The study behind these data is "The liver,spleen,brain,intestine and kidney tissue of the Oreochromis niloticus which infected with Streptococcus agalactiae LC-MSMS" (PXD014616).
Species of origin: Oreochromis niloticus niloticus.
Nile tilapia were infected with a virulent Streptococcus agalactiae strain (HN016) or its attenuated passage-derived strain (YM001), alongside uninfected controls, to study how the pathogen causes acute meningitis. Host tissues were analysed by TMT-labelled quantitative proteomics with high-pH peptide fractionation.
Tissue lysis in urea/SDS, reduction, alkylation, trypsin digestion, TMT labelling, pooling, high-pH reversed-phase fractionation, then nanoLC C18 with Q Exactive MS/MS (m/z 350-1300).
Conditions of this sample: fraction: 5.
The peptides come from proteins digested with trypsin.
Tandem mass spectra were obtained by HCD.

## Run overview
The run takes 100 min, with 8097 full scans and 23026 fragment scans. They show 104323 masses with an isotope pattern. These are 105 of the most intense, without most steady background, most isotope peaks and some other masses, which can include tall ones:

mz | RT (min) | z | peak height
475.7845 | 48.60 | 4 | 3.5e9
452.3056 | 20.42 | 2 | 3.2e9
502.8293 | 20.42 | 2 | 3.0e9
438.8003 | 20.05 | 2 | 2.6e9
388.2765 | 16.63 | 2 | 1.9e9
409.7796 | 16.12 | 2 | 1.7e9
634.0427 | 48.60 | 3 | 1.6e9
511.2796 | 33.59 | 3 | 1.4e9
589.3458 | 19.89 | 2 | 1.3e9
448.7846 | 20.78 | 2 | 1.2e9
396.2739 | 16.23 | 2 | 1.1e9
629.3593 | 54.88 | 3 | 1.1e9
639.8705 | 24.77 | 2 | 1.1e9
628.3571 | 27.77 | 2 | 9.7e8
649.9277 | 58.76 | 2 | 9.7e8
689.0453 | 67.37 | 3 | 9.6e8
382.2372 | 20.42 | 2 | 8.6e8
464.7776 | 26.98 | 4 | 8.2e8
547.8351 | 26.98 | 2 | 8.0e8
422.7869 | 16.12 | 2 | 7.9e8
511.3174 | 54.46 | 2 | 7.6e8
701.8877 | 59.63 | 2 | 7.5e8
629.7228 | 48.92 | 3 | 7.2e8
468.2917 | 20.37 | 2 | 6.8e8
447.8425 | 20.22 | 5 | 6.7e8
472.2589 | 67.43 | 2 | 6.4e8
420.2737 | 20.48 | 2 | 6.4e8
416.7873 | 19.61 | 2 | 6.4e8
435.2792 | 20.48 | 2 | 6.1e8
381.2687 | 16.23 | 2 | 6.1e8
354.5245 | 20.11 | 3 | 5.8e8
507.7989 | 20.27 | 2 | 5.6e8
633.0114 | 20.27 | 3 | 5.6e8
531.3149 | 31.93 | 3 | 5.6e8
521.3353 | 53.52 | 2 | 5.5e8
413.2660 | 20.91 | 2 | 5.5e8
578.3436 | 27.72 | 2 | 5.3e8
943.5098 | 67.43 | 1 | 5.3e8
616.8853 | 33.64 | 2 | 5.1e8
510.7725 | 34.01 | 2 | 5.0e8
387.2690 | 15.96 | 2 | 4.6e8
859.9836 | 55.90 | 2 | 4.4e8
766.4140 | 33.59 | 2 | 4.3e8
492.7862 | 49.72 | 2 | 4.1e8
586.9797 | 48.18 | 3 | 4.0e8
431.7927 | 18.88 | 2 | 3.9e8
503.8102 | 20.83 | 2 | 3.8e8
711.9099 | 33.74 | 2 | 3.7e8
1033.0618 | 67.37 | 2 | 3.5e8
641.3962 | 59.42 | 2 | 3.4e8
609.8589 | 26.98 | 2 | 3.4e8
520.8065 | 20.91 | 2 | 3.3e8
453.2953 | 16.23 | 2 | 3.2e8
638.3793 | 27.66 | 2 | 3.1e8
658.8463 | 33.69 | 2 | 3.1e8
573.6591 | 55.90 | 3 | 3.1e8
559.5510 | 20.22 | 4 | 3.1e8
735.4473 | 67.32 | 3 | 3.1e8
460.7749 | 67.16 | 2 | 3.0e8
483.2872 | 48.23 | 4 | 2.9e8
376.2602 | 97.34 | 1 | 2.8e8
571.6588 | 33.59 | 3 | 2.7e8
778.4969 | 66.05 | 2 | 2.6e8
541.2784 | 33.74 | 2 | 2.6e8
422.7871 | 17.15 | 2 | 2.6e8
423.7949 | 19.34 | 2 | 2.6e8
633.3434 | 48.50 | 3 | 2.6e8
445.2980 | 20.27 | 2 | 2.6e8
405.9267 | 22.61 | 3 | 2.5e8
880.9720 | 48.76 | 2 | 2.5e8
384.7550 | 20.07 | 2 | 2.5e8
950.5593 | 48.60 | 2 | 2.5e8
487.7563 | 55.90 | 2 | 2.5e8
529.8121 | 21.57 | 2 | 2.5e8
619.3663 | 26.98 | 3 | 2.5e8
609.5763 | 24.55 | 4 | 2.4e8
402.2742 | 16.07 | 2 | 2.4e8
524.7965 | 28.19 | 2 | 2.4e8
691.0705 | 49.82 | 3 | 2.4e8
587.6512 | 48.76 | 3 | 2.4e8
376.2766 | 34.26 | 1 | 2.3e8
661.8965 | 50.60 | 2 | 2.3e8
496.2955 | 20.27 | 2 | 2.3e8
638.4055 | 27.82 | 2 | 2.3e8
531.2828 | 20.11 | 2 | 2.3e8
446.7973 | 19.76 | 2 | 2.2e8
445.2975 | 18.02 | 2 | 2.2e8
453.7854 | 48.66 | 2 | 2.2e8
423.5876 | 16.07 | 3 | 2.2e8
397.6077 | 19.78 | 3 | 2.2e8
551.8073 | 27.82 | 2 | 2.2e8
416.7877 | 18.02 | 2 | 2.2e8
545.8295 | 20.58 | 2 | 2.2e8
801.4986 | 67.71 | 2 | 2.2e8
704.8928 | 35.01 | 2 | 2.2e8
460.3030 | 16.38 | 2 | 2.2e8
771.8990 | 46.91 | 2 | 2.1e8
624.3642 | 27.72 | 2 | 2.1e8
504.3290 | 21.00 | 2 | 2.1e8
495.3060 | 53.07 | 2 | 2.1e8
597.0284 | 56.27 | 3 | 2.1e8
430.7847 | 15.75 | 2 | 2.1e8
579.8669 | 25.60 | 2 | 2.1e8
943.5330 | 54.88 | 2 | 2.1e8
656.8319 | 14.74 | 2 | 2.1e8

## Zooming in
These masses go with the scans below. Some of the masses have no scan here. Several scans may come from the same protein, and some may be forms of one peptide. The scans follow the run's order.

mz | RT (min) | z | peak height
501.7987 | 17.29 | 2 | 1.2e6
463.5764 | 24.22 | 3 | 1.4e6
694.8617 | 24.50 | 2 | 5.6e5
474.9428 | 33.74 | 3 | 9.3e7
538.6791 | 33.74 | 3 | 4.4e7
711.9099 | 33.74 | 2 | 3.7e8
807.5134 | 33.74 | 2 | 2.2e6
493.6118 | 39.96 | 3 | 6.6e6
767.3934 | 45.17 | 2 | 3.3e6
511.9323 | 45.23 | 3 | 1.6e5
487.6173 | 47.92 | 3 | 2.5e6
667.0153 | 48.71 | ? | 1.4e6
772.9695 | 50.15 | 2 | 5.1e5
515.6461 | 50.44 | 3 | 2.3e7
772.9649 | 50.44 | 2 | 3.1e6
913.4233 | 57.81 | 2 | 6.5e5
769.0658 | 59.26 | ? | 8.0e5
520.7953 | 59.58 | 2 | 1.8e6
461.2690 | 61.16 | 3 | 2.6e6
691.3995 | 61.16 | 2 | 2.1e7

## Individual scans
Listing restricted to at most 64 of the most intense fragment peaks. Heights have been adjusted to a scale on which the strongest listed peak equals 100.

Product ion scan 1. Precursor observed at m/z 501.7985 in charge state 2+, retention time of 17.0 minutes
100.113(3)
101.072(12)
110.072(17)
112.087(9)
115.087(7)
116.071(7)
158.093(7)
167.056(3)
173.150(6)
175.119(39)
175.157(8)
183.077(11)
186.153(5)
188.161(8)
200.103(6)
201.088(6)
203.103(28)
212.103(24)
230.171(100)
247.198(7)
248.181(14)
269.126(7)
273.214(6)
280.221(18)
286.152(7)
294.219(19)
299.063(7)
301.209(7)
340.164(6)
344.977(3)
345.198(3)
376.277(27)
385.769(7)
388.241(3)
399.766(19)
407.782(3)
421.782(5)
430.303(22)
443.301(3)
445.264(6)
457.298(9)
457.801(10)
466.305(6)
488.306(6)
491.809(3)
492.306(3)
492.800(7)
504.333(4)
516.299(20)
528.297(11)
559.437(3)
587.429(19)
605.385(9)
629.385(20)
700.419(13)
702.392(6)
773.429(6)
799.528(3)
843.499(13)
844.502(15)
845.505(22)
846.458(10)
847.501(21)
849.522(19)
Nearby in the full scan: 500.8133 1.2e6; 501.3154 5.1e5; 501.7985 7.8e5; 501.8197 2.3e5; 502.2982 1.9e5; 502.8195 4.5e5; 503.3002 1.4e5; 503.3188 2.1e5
Ion assignments:
  101.072 imm. Q
  112.087 imm. R-NH3
  158.093 y1-NH3
  175.119 y1
  230.171 cleaved tag
  273.214 a1
  286.152 y2-NH3
  301.209 b1
  388.241 b2
  445.264 b3
  488.306 a4
  516.299 b4
  629.385 b5
  700.419 b6
  702.392 y7
Candidate sequences:
1. [+229.1629]-ASGALAQR (confidence 99%)

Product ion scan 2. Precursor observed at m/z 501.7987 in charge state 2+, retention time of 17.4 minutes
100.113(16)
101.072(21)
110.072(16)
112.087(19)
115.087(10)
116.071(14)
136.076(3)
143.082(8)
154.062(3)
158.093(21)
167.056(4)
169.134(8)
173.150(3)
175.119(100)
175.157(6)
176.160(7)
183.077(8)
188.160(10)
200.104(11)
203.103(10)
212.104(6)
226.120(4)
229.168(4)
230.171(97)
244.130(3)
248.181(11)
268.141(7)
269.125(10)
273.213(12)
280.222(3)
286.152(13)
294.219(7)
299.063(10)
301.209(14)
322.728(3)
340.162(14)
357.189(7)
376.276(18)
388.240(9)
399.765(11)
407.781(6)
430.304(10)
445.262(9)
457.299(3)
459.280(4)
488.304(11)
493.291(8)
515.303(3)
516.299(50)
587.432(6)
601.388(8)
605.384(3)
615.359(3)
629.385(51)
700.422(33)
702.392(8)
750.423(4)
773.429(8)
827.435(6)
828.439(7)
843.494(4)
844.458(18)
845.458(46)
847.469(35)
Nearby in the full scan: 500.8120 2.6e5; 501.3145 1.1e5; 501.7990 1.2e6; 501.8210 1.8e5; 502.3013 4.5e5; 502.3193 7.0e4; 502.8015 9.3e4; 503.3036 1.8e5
The same precursor as scan 1 and at about the same time. The peaks in common include scan 1's b1, b2, b3, b4, b5, b6, y1 and y7.
Ion assignments:
  101.072 imm. Q
  112.087 imm. R-NH3
  158.093 y1-NH3
  175.119 y1
  230.171 cleaved tag
  273.213 a1
  286.152 y2-NH3
  301.209 b1
  357.189 y3-NH3
  388.240 b2
  445.262 b3
  488.304 a4
  493.291 prec-NH3^2+
  516.299 b4
  601.388 a5
  615.359 y6
  629.385 b5
  700.422 b6
  702.392 y7
Candidate sequences:
1. [+229.1629]-ASGALAQR (confidence 99%)

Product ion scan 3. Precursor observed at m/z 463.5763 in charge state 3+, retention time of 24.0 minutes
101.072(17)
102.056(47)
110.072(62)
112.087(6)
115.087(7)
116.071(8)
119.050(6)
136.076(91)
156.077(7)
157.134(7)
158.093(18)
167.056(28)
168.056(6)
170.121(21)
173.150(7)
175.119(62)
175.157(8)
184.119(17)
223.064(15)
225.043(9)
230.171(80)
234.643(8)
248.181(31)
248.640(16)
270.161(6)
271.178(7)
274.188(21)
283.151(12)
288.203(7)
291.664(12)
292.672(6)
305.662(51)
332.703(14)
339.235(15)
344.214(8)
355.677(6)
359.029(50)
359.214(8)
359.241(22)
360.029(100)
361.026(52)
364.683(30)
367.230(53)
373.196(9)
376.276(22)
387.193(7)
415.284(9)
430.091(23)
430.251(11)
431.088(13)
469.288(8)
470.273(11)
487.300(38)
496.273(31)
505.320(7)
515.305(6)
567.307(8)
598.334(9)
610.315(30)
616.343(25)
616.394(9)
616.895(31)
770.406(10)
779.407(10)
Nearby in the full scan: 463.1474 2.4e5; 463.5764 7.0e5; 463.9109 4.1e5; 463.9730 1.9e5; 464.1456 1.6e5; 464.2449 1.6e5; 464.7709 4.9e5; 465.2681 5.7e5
Ion assignments:
  101.072 imm. Q
  102.056 imm. E
  110.072 imm. H
  112.087 imm. R-NH3
  136.076 imm. Y
  158.093 y1-NH3
  175.119 y1
  184.119 b1^2+
  230.171 cleaved tag
  248.640 b2^2+
  271.178 y2-NH3
  288.203 y2
  305.662 b3^2+
  339.235 a1
  359.241 y3
  367.230 b1
  387.193 b4^2+
  469.288 y4-H2O
  470.273 y4-NH3
  487.300 y4
  496.273 b2
  598.334 y5-H2O
  610.315 b3
  616.343 y5
  779.407 y6
Candidate sequences:
1. [+229.1629]-HENYEQALR (confidence 99%)

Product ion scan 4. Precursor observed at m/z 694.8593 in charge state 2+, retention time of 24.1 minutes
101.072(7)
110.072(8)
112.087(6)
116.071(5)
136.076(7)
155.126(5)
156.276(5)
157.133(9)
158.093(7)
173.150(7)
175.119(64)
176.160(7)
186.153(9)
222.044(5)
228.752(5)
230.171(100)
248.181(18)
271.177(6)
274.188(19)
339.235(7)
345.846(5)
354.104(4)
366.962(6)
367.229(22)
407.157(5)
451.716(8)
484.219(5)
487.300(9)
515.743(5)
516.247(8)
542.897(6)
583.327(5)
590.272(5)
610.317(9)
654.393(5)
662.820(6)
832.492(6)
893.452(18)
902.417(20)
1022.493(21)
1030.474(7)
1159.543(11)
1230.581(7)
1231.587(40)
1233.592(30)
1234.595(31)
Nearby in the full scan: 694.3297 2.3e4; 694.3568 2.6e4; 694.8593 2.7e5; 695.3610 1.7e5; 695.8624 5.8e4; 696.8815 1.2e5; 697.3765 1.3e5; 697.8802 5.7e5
The same neutral mass as scan 3, in a different charge state and at about the same time. The peaks in common include scan 3's b1, b3, y1 and y4.
Ion assignments:
  101.072 imm. Q
  110.072 imm. H
  112.087 imm. R-NH3
  136.076 imm. Y
  158.093 y1-NH3
  175.119 y1
  230.171 cleaved tag
  271.177 y2-NH3
  339.235 a1
  367.229 b1
  407.157 ENY internal
  451.716 b5^2+
  487.300 y4
  515.743 b6^2+
  610.317 b3
  893.452 y7
  902.417 b5
  1022.493 y8
  1030.474 b6
Candidate sequences:
1. [+229.1629]-HENYEQALR (confidence 99%)

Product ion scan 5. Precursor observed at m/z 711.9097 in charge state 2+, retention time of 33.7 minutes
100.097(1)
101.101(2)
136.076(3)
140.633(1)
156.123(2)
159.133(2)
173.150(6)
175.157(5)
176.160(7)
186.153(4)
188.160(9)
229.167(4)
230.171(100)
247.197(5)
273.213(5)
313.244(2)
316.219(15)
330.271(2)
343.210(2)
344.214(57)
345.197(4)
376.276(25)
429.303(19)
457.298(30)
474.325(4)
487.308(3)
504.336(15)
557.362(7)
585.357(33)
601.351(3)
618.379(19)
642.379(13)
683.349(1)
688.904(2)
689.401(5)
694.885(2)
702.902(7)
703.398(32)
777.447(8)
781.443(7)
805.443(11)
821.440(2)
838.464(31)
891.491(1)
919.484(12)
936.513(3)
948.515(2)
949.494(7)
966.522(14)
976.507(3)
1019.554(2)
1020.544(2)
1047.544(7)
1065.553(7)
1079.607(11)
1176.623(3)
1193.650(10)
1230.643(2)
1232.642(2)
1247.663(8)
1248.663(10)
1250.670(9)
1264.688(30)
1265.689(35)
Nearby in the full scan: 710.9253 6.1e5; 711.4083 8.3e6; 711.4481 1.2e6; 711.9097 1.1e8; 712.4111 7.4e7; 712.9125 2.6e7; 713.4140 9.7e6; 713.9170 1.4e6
Ion assignments:
  136.076 imm. Y
  230.171 cleaved tag
  316.219 a1
  344.214 b1
  376.276 y1
  429.303 a2
  457.298 b2
  487.308 y2-NH3
  504.336 y2
  557.362 a3
  585.357 b3
  601.351 y3-NH3
  618.379 y3
  642.379 b4
  702.902 prec-H2O^2+
  703.398 prec-NH3^2+
  777.447 a5
  781.443 y4
  805.443 b5
  821.440 y5-NH3
  838.464 y5
  891.491 a6
  919.484 b6
  949.494 y6-NH3
  966.522 y6
  1019.554 a7
  1047.544 b7
  1079.607 y7
Candidate sequences:
1. [+229.1629]-NLQGYNQK[+229.1629] (confidence 99%)

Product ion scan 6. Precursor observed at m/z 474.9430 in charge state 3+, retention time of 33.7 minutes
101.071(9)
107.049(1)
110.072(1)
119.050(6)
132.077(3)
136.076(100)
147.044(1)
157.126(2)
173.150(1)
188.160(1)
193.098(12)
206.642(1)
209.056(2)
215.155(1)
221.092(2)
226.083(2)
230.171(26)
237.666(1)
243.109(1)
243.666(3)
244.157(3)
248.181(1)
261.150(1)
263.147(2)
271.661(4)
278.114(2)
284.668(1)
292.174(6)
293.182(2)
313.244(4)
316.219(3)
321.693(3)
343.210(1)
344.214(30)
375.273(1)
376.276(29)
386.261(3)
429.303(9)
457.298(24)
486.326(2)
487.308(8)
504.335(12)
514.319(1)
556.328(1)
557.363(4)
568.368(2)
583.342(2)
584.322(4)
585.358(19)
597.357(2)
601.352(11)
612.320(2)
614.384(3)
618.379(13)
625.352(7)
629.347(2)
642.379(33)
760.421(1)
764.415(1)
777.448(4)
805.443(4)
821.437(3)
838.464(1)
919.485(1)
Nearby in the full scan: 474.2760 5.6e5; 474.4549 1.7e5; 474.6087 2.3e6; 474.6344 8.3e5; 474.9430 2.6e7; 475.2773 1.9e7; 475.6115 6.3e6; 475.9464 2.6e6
Same neutral mass as scan 5, at another charge and at about the same time. The peaks in common include that scan's b3, b4, b5, b6, y1, y2, y3 and y5.
Ion assignments:
  101.071 imm. Q
  136.076 imm. Y
  193.098 GY-CO internal
  221.092 GY internal
  230.171 cleaved tag
  243.109 NQ internal
  244.157 y2-NH3^2+
  278.114 YN internal
  316.219 a1
  344.214 b1
  376.276 y1
  429.303 a2
  457.298 b2
  486.326 y2-H2O
  487.308 y2-NH3
  504.335 y2
  557.363 a3
  585.358 b3
  601.352 y3-NH3
  614.384 a4
  618.379 y3
  625.352 b4-NH3
  642.379 b4
  764.415 y4-NH3
  777.448 a5
  805.443 b5
  821.437 y5-NH3
  838.464 y5
  919.485 b6
Candidate sequences:
1. [+229.1629]-NLQGYNQK[+229.1629] (confidence 99%)

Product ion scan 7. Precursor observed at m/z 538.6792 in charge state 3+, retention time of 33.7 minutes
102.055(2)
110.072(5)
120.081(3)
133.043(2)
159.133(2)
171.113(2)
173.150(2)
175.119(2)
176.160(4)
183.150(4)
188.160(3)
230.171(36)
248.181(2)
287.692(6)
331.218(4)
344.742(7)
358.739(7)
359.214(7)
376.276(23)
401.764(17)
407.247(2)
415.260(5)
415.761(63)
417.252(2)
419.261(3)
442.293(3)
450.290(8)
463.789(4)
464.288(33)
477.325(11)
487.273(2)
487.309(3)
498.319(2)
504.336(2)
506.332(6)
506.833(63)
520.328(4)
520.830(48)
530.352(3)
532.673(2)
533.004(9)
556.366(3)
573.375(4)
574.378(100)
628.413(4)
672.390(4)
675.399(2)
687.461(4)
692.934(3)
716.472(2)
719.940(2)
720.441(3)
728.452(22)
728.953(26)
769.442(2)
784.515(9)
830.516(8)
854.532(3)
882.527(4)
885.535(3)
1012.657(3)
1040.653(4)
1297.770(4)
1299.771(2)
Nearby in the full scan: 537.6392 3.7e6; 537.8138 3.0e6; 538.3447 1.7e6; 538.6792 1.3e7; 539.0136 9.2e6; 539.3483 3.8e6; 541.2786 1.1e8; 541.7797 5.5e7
Ion assignments:
  102.055 imm. E
  230.171 cleaved tag
  287.692 y3^2+
  331.218 a1
  358.739 b2^2+
  359.214 b1
  376.276 y1
  407.247 b3-NH3^2+
  415.761 b3^2+
  464.288 b4^2+
  477.325 y2
  520.830 b5^2+
  532.673 prec-H2O^3+
  533.004 prec-NH3^3+
  556.366 y3-H2O
  574.378 y3
  628.413 y7^2+
  687.461 y4
  716.472 b2
  784.515 y5
  830.516 b3
  1012.657 a5
  1040.653 b5
Candidate sequences:
1. [+229.1629]-EK[+229.1629]NPLPTK[+229.1629] (confidence 99%)

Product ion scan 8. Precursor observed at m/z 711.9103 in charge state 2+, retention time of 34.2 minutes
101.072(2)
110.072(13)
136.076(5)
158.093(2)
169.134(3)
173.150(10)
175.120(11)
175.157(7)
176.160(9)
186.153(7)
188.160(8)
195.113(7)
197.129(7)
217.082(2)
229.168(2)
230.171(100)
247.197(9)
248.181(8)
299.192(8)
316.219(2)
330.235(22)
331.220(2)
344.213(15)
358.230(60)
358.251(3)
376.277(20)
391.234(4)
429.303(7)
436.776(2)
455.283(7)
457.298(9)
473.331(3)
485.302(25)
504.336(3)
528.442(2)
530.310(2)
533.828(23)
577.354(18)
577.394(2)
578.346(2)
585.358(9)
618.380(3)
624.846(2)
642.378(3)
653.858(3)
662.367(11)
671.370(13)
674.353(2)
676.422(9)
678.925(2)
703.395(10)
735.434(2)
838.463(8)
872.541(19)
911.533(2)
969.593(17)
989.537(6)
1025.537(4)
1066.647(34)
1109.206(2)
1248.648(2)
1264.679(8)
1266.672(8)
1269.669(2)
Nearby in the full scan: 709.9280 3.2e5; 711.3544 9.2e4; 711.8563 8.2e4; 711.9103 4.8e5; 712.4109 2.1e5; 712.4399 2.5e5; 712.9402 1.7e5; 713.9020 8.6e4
Same neutral mass as scan 6, at another charge and at about the same time. Recurring here: scan 6's b1, b2, b3, b4, y1, y2, y3 and y5.
Ion assignments:
  101.072 imm. Q
  136.076 imm. Y
  230.171 cleaved tag
  316.219 a1
  344.213 b1
  376.277 y1
  429.303 a2
  457.298 b2
  504.336 y2
  585.358 b3
  618.380 y3
  642.378 b4
  703.395 prec-NH3^2+
  838.463 y5
Candidate sequences:
1. [+229.1629]-NLQGYNQK[+229.1629] (confidence 90%)
Another precursor seems to contribute: [+229.1629]-QPPPVVSGGK[+229.1629], 2+, precursor 712.44. Ions: b2 455.283, y4 577.354, y5 676.422, y7 872.541, y8 969.593, y9 1066.647

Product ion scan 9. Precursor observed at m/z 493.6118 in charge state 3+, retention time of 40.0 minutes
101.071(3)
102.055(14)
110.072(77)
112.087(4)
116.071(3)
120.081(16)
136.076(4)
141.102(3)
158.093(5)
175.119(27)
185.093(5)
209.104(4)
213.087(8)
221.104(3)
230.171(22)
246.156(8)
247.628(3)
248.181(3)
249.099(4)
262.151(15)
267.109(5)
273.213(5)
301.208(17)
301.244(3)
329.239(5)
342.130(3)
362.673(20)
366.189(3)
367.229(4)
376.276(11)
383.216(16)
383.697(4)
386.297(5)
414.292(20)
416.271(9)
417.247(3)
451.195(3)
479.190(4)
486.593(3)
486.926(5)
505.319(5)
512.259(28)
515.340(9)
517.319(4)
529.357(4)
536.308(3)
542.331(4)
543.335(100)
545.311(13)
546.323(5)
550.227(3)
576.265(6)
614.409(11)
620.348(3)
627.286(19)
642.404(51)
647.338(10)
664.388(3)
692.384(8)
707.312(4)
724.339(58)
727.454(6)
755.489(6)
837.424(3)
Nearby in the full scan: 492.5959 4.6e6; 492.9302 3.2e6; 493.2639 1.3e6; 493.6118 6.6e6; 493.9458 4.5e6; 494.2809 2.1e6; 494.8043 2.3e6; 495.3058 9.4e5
Ion assignments:
  102.055 imm. E
  110.072 imm. H
  112.087 imm. R-NH3
  158.093 y1-NH3
  175.119 y1
  185.093 PD-CO internal
  209.104 HA internal
  213.087 PD internal
  230.171 cleaved tag
  246.156 y2
  247.628 y4-H2O^2+
  249.099 EH-H2O internal
  267.109 EH internal
  273.213 a1
  301.208 b1
  342.130 PDE internal
  362.673 y6^2+
  366.189 y3-NH3
  383.216 y3
  386.297 a2
  414.292 b2
  479.190 PDEH internal
  512.259 y4
  515.340 a3
  543.335 b3
  550.227 PDEHA internal
  614.409 a4
  627.286 y5
  642.404 b4
  707.312 y6-NH3
  724.339 y6
  755.489 b5
  837.424 y7
Candidate sequences:
1. [+229.1629]-AIEVLPDEHAR (confidence 99%)

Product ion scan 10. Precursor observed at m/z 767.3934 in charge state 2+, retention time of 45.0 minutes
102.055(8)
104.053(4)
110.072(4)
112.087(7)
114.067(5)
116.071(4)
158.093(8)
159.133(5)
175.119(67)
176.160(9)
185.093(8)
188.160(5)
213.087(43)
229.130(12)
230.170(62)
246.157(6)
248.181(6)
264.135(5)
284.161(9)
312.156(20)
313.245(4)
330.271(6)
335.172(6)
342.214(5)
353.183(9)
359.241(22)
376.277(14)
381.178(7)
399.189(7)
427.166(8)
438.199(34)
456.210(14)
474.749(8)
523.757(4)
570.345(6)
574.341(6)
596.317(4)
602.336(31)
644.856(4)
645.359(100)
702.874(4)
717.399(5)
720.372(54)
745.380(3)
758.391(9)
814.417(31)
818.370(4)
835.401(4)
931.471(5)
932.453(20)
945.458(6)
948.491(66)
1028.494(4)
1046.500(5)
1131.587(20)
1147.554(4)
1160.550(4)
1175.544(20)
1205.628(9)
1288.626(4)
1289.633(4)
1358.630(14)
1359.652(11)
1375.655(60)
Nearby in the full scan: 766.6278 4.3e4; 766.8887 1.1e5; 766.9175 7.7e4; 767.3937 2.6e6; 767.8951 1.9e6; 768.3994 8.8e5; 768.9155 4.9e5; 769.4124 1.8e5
Ion assignments:
  102.055 a1
  104.053 imm. M
  112.087 imm. R-NH3
  158.093 y1-NH3
  175.119 y1
  185.093 PD-CO internal
  213.087 PD internal
  229.130 y2-NH3
  230.170 cleaved tag
  246.157 y2
  342.214 y3-NH3
  359.241 y3
  523.757 b7^2+
  570.345 DK[+229.1629]P internal
  574.341 a3
  602.336 b3
  645.359 y9^2+
  702.874 y10^2+
  720.372 y6
  758.391 prec-H2O^2+
  814.417 b5
  818.370 y7-NH3
  835.401 y7
  932.453 y8
  945.458 b6
  1028.494 b7-H2O
  1046.500 b7
  1147.554 a8
  1175.544 b8
  1288.626 b9
  1289.633 b9 isotope
Candidate sequences:
1. [+42.0106]-SDK[+229.1629]PDMTEIAR (confidence 99%)

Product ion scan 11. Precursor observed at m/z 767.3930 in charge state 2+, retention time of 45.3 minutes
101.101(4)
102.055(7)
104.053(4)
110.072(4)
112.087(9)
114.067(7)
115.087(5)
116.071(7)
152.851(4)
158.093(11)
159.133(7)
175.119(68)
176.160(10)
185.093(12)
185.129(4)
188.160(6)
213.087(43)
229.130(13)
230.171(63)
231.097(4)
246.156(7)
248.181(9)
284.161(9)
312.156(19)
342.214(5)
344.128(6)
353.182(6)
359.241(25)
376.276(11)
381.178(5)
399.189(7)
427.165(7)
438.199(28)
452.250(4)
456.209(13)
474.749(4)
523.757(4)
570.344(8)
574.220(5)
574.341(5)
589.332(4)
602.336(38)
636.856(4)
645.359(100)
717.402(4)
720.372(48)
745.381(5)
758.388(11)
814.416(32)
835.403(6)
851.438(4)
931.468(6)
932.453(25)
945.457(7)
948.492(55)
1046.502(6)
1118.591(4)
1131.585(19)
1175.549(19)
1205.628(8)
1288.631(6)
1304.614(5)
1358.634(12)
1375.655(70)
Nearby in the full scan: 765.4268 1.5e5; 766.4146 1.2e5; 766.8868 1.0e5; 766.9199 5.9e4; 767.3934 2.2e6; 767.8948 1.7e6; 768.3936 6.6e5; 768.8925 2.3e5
Same precursor as scan 10 and at about the same time. The peaks in common include scan 10's b9, y1, y2, y3, y6, y7, y8 and y9^2+.
Ion assignments:
  102.055 a1
  104.053 imm. M
  112.087 imm. R-NH3
  158.093 y1-NH3
  175.119 y1
  185.093 PD-CO internal
  185.129 IA internal
  213.087 PD internal
  229.130 y2-NH3
  230.171 cleaved tag
  231.097 TE internal
  246.156 y2
  342.214 y3-NH3
  344.128 PDM internal
  359.241 y3
  523.757 b7^2+
  570.344 DK[+229.1629]P internal
  574.220 PDMTE internal
  574.341 a3
  589.332 y5
  602.336 b3
  645.359 y9^2+
  720.372 y6
  758.388 prec-H2O^2+
  814.416 b5
  835.403 y7
  932.453 y8
  945.457 b6
  1046.502 b7
  1175.549 b8
  1288.631 b9
Candidate sequences:
1. [+42.0106]-SDK[+229.1629]PDMTEIAR (confidence 99%)

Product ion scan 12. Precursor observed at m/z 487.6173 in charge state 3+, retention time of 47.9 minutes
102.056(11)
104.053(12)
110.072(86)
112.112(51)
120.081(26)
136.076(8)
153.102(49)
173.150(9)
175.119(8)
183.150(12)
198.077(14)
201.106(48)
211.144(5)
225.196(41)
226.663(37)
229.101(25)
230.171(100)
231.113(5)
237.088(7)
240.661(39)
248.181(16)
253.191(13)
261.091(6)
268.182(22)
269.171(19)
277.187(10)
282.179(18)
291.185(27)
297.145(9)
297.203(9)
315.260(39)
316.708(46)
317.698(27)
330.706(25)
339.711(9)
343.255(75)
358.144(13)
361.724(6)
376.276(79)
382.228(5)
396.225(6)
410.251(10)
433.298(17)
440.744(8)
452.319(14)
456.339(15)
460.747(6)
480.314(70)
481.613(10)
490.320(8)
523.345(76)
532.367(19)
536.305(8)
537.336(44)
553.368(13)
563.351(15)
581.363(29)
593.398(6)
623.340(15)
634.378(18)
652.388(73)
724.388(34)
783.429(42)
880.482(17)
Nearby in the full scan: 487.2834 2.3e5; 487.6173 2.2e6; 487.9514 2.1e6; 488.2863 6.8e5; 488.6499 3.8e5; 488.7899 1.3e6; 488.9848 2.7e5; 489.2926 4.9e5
Ion assignments:
  102.056 imm. E
  104.053 imm. M
  110.072 imm. H
  120.081 imm. F
  201.106 PM-CO internal
  229.101 PM internal
  230.171 cleaved tag
  240.661 b2^2+
  261.091 ME internal
  282.179 b3-H2O^2+
  291.185 b3^2+
  315.260 a1
  330.706 b4-H2O^2+
  339.711 b4^2+
  343.255 b1
  358.144 PME internal
  376.276 y1
  396.225 b5-H2O^2+
  440.744 y5^2+
  452.319 a2
  460.747 b6-H2O^2+
  480.314 b2
  481.613 prec-H2O^3+
  523.345 y2
  553.368 a3
  563.351 b3-H2O
  581.363 b3
  634.378 y3-H2O
  652.388 y3
  783.429 y4
  880.482 y5
Candidate sequences:
1. [+229.1629]-IHTPMEFK[+229.1629] (confidence 99%)

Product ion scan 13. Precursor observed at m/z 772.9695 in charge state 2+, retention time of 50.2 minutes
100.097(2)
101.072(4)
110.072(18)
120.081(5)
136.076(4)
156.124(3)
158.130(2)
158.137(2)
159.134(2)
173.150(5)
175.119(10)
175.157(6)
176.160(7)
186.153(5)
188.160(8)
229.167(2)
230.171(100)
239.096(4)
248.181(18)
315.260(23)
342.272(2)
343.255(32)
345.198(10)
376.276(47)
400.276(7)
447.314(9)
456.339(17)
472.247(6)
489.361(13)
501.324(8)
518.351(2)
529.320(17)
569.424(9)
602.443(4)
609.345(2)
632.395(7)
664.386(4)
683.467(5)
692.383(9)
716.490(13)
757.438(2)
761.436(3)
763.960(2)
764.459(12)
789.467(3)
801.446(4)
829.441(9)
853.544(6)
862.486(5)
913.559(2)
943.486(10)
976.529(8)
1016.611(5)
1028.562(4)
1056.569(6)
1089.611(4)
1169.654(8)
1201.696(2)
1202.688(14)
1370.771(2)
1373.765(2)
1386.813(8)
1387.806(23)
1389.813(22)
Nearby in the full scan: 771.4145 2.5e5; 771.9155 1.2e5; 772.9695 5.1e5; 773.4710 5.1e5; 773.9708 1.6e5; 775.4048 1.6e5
Ion assignments:
  110.072 imm. H
  136.076 imm. Y
  230.171 cleaved tag
  315.260 a1
  343.255 b1
  376.276 y1
  400.276 b2
  472.247 b6^2+
  489.361 y2
  501.324 a3
  529.320 b3
  602.443 y3
  664.386 a4
  692.383 b4
  716.490 y4
  763.960 prec-H2O^2+
  764.459 prec-NH3^2+
  801.446 a5
  829.441 b5
  853.544 y5
  943.486 b6
  1016.611 y6
  1056.569 b7
  1169.654 b8
Candidate sequences:
1. [+229.1629]-LGEYHNLLK[+229.1629] (confidence 90%)

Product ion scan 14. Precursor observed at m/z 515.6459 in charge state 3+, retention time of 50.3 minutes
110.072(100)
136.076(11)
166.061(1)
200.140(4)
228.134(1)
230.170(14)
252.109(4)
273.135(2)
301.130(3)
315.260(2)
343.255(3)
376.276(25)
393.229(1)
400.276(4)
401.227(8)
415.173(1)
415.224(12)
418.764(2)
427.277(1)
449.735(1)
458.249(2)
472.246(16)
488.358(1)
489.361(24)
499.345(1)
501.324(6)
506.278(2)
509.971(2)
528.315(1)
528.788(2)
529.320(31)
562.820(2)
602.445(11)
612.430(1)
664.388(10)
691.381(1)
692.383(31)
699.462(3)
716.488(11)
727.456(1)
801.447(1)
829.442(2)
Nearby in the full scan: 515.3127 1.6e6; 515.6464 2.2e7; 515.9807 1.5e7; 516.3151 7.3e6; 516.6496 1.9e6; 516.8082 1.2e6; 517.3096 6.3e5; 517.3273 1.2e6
The same neutral mass as scan 13, in a different charge state and at about the same time. Recurring here: that scan's b3, b4, b5, b6^2+, y1, y2, y3 and y4.
Ion assignments:
  110.072 imm. H
  136.076 imm. Y
  200.140 NL-CO internal
  228.134 NL internal
  230.170 cleaved tag
  252.109 HN internal
  273.135 YH-CO internal
  301.130 YH internal
  315.260 a1
  343.255 b1
  376.276 y1
  400.276 b2
  415.173 YHN internal
  415.224 b5^2+
  418.764 y5-NH3^2+
  427.277 y5^2+
  472.246 b6^2+
  489.361 y2
  501.324 a3
  509.971 prec-NH3^3+
  528.788 b7^2+
  529.320 b3
  602.445 y3
  664.388 a4
  692.383 b4
  699.462 y4-NH3
  716.488 y4
  801.447 a5
  829.442 b5
Candidate sequences:
1. [+229.1629]-LGEYHNLLK[+229.1629] (confidence 99%)

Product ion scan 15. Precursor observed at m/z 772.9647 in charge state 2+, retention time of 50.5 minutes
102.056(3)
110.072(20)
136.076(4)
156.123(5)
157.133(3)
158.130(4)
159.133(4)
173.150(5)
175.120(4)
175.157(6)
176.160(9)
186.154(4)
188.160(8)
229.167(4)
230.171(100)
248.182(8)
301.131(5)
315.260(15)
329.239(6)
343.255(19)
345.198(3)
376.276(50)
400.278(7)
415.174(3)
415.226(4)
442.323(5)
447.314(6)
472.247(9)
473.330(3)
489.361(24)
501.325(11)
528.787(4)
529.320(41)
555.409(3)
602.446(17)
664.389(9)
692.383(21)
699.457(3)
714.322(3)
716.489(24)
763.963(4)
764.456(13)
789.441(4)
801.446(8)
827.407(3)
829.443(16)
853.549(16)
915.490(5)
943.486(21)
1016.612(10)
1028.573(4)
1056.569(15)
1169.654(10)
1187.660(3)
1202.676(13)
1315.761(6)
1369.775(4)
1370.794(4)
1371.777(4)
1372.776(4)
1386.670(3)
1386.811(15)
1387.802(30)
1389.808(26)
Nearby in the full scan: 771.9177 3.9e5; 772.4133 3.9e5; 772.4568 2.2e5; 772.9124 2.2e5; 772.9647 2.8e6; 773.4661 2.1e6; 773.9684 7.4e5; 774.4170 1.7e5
The same neutral mass as scan 14, in a different charge state and at about the same time. Recurring here: scan 14's b5, b5^2+, b6^2+, b7^2+, y1, y2, y3 and y4.
Ion assignments:
  102.056 imm. E
  110.072 imm. H
  136.076 imm. Y
  230.171 cleaved tag
  301.131 YH internal
  315.260 a1
  343.255 b1
  376.276 y1
  400.278 b2
  415.174 YHN internal
  415.226 b5^2+
  472.247 b6^2+
  489.361 y2
  501.325 a3
  528.787 b7^2+
  529.320 b3
  602.446 y3
  664.389 a4
  692.383 b4
  699.457 y4-NH3
  716.489 y4
  763.963 prec-H2O^2+
  764.456 prec-NH3^2+
  801.446 a5
  829.443 b5
  853.549 y5
  915.490 a6
  943.486 b6
  1016.612 y6
  1028.573 a7
  1056.569 b7
  1169.654 b8
  1202.676 y8
Candidate sequences:
1. [+229.1629]-LGEYHNLLK[+229.1629] (confidence 99%)

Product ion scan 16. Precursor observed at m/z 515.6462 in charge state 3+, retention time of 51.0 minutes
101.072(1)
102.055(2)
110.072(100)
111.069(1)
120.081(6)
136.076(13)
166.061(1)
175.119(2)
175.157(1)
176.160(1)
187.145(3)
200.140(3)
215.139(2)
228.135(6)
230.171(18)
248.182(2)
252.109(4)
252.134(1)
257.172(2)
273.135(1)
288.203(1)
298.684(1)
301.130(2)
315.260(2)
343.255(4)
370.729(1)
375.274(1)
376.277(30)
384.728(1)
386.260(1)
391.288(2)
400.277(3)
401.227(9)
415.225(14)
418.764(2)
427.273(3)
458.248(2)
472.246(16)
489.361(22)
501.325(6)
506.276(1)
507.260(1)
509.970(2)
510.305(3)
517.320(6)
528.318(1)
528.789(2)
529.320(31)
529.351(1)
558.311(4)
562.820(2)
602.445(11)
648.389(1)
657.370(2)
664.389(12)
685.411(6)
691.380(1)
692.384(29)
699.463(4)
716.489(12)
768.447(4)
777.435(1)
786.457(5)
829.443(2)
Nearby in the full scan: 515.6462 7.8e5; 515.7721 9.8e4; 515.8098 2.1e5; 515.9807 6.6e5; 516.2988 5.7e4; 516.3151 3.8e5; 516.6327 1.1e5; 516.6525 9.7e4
The same precursor as scan 14. The peaks in common include scan 14's b5^2+, b6^2+, b7^2+, y1, y2, y3, y4 and y5^2+.
Ion assignments:
  102.055 imm. E
  110.072 imm. H
  136.076 imm. Y
  200.140 NL-CO internal
  228.135 NL internal
  230.171 cleaved tag
  252.109 HN internal
  273.135 YH-CO internal
  301.130 YH internal
  315.260 a1
  343.255 b1
  376.277 y1
  400.277 b2
  415.225 b5^2+
  418.764 y5-NH3^2+
  427.273 y5^2+
  472.246 b6^2+
  489.361 y2
  501.325 a3
  509.970 prec-NH3^3+
  510.305 prec-NH3^3+ isotope
  528.789 b7^2+
  529.320 b3
  602.445 y3
  664.389 a4
  692.384 b4
  699.463 y4-NH3
  716.489 y4
  829.443 b5
Candidate sequences:
1. [+229.1629]-LGEYHNLLK[+229.1629] (confidence 99%)

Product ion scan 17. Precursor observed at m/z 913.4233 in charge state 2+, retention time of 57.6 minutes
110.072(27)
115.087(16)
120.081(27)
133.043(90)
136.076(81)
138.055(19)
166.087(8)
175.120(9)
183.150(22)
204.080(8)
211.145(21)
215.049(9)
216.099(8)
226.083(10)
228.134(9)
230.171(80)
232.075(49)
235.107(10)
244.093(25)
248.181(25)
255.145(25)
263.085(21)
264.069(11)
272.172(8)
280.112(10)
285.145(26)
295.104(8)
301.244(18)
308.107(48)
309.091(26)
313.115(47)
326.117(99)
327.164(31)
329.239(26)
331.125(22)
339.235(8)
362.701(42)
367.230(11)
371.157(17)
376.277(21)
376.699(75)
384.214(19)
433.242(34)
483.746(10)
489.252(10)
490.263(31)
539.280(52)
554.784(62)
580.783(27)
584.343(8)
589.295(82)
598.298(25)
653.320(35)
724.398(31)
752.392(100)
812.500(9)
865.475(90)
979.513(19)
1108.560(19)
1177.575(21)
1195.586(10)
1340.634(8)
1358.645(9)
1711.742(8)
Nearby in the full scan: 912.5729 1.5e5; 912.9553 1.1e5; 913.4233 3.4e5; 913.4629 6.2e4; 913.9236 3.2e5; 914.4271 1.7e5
Ion assignments:
  110.072 imm. H
  120.081 imm. F
  133.043 imm. C(cam)
  136.076 imm. Y
  166.087 y1
  204.080 AC[+57.0215]-CO internal
  216.099 NE-CO internal
  226.083 NE-H2O internal
  228.134 IN internal
  230.171 cleaved tag
  232.075 AC[+57.0215] internal
  235.107 YA internal
  244.093 NE internal
  308.107 y2-H2O
  313.115 NES-H2O internal
  326.117 y2
  331.125 NES internal
  339.235 a1
  367.230 b1
  490.263 b7^2+
  539.280 b3
  554.784 b8^2+
  589.295 b9-H2O^2+
  598.298 b9^2+
  653.320 b4
  724.398 a5
  752.392 b5
  865.475 b6
  979.513 b7
  1108.560 b8
  1177.575 b9-H2O
  1195.586 b9
  1340.634 b10-H2O
  1358.645 b10
Candidate sequences:
1. [+229.1629]-HGDNVINESYAAC[+57.0215]F (confidence 99%)

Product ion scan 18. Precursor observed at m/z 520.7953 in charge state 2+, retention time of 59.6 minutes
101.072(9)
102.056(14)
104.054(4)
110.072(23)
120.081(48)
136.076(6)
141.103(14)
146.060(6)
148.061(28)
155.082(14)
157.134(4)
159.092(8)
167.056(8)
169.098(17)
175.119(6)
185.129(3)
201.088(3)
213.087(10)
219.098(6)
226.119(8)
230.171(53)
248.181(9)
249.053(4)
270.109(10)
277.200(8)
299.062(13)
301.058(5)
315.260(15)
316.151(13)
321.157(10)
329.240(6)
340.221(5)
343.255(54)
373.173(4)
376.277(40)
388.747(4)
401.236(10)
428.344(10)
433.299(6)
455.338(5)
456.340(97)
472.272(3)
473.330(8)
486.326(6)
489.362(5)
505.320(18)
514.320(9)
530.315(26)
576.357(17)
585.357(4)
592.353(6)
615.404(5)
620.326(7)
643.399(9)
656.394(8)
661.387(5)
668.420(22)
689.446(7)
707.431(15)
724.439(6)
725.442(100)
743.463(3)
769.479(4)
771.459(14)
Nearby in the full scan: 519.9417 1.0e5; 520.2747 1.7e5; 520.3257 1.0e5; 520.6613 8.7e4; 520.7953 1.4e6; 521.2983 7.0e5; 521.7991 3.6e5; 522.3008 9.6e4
Ion assignments:
  102.056 imm. E
  148.061 y1
  201.088 y2-H2O
  219.098 y2
  226.119 GPA internal
  230.171 cleaved tag
  270.109 PDG internal
  315.260 a1
  316.151 y3
  343.255 b1
  373.173 y4
  428.344 a2
  456.340 b2
  668.420 b4
  707.431 b5-H2O
  725.442 b5
Candidate sequences:
1. [+229.1629]-LIPDGPAE (confidence 99%)

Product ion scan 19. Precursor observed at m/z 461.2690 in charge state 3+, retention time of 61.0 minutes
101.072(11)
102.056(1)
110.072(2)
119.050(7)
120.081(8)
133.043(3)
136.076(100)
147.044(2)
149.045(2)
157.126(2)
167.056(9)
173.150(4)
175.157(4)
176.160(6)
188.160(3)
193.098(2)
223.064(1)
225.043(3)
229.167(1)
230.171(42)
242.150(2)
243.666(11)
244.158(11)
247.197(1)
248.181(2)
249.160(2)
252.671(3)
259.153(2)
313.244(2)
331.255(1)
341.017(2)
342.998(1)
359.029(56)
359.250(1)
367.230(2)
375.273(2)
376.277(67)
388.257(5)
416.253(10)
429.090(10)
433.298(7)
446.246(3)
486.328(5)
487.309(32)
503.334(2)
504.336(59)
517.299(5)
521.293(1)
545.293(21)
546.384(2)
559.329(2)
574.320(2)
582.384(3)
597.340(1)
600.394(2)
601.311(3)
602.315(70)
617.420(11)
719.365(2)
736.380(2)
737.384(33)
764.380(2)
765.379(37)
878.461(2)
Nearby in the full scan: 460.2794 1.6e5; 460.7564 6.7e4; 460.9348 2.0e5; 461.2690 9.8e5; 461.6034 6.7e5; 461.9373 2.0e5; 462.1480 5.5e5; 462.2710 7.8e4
Ion assignments:
  101.072 imm. Q
  102.056 imm. E
  136.076 imm. Y
  230.171 cleaved tag
  242.150 LQ internal
  244.158 y2-NH3^2+
  252.671 y2^2+
  359.250 y1-NH3
  376.277 y1
  388.257 a1
  416.253 b1
  486.328 y2-H2O
  487.309 y2-NH3
  504.336 y2
  517.299 a2
  545.293 b2
  574.320 a3
  600.394 y3-NH3
  602.315 b3
  617.420 y3
  737.384 a4
  765.379 b4
  878.461 b5
Candidate sequences:
1. [+229.1629]-WEGYLQK[+229.1629] (confidence 99%)

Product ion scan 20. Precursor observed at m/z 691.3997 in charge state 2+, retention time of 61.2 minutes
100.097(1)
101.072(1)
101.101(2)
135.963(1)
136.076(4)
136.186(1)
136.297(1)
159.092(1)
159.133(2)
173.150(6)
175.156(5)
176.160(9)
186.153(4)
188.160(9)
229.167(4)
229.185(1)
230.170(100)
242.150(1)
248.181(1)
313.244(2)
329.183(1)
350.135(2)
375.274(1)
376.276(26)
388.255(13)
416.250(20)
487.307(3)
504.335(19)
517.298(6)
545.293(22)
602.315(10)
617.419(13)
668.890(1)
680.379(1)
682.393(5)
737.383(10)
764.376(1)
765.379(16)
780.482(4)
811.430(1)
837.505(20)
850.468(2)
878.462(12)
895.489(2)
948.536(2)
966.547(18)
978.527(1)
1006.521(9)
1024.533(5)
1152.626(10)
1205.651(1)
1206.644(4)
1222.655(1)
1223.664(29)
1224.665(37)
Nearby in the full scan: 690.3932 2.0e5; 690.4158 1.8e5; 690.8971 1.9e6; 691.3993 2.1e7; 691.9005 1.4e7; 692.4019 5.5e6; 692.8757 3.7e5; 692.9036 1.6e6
Same neutral mass as scan 19, at another charge and at about the same time. Shared peaks include that scan's b1, b2, b3, b4, b5, y1, y2 and y3.
Ion assignments:
  101.072 imm. Q
  136.076 imm. Y
  159.092 imm. W
  230.170 cleaved tag
  242.150 LQ internal
  350.135 EGY internal
  376.276 y1
  388.255 a1
  416.250 b1
  487.307 y2-NH3
  504.335 y2
  517.298 a2
  545.293 b2
  602.315 b3
  617.419 y3
  682.393 prec-H2O^2+
  737.383 a4
  765.379 b4
  780.482 y4
  837.505 y5
  850.468 a5
  878.462 b5
  948.536 y6-H2O
  966.547 y6
  978.527 a6
  1006.521 b6
Candidate sequences:
1. [+229.1629]-WEGYLQK[+229.1629] (confidence 99%)

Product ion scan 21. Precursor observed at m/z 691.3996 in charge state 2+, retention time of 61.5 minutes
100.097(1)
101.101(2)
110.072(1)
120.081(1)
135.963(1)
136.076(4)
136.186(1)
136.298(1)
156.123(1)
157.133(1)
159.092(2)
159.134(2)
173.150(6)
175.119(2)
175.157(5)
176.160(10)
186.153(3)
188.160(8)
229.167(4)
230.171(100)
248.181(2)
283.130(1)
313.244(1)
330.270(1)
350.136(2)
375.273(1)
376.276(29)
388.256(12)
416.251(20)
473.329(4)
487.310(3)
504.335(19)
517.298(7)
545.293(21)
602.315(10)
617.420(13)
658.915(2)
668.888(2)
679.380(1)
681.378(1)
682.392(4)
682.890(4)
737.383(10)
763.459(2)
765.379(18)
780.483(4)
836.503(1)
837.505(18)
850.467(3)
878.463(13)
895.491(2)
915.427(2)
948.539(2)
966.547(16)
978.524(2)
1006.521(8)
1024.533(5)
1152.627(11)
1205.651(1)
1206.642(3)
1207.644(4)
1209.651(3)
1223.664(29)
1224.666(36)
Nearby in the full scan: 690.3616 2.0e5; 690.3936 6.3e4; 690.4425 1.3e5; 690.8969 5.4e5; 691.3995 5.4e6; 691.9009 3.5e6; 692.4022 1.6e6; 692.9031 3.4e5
The same precursor as scan 20 and at about the same time. The peaks in common include scan 20's b5, b6, y1, y2, y3, y4, y5 and y6.
Ion assignments:
  136.076 imm. Y
  159.092 imm. W
  230.171 cleaved tag
  350.136 EGY internal
  376.276 y1
  388.256 a1
  416.251 b1
  487.310 y2-NH3
  504.335 y2
  517.298 a2
  545.293 b2
  602.315 b3
  617.420 y3
  682.392 prec-H2O^2+
  682.890 prec-NH3^2+
  737.383 a4
  763.459 y4-NH3
  765.379 b4
  780.483 y4
  837.505 y5
  850.467 a5
  878.463 b5
  948.539 y6-H2O
  966.547 y6
  978.524 a6
  1006.521 b6
Candidate sequences:
1. [+229.1629]-WEGYLQK[+229.1629] (confidence 99%)

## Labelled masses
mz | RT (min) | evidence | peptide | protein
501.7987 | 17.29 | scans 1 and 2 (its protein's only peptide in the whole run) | [+229.1629]-ASGALAQR | EI24 (rests on one peptide)
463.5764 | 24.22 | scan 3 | [+229.1629]-HENYEQALR | XAB2
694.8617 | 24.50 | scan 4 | [+229.1629]-HENYEQALR | XAB2
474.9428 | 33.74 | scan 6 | [+229.1629]-NLQGYNQK[+229.1629] | Glutathione S-transferase rho (A0A669BTL8)
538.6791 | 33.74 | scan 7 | [+229.1629]-EK[+229.1629]NPLPTK[+229.1629] | Thymosin beta (A0A669EI04)
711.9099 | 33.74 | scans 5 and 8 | [+229.1629]-NLQGYNQK[+229.1629] | Glutathione S-transferase rho (A0A669BTL8)
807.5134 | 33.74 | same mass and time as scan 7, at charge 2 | [+229.1629]-EK[+229.1629]NPLPTK[+229.1629] | Thymosin beta (A0A669EI04)
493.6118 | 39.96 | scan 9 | [+229.1629]-AIEVLPDEHAR | XAB2
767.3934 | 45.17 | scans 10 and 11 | [+42.0106]-SDK[+229.1629]PDMTEIAR | Thymosin beta (A0A669EI04)
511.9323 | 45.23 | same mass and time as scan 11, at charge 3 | [+42.0106]-SDK[+229.1629]PDMTEIAR | Thymosin beta (A0A669EI04)
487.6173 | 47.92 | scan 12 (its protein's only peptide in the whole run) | [+229.1629]-IHTPMEFK[+229.1629] | IDH3B (rests on one peptide)
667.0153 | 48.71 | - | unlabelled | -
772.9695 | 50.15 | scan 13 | [+229.1629]-LGEYHNLLK[+229.1629] | Glutathione S-transferase rho (A0A669BTL8)
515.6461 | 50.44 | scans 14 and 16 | [+229.1629]-LGEYHNLLK[+229.1629] | Glutathione S-transferase rho (A0A669BTL8)
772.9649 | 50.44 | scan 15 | [+229.1629]-LGEYHNLLK[+229.1629] | Glutathione S-transferase rho (A0A669BTL8)
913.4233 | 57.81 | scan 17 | [+229.1629]-HGDNVINESYAAC[+57.0215]F | Glutathione S-transferase rho (A0A669BTL8)
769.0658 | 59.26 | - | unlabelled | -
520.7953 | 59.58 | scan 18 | [+229.1629]-LIPDGPAE | Glutathione S-transferase rho (A0A669BTL8)
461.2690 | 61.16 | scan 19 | [+229.1629]-WEGYLQK[+229.1629] | Glutathione S-transferase rho (A0A669BTL8)
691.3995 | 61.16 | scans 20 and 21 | [+229.1629]-WEGYLQK[+229.1629] | Glutathione S-transferase rho (A0A669BTL8)

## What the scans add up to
- Scans 3, 4 and 9: 2 peptides of Pre-mRNA-splicing factor SYF1 (XAB2, A0A669C9Q9). These scans cover residues 446-454 and 655-665 of its 854 residues.
- Scans 5, 6, 8, 13, 14, 15, 16, 17, 18, 19, 20 and 21: 5 peptides of Glutathione S-transferase rho (LOC109194248, A0A669BTL8). These scans cover residues 27-34, 62-75, 88-95, 149-155 and 194-202 of its 228 residues.
- Scans 7, 10 and 11: 2 peptides of Thymosin beta (A0A669EI04). These scans cover residues 2-12 and 25-32 of its 71 residues.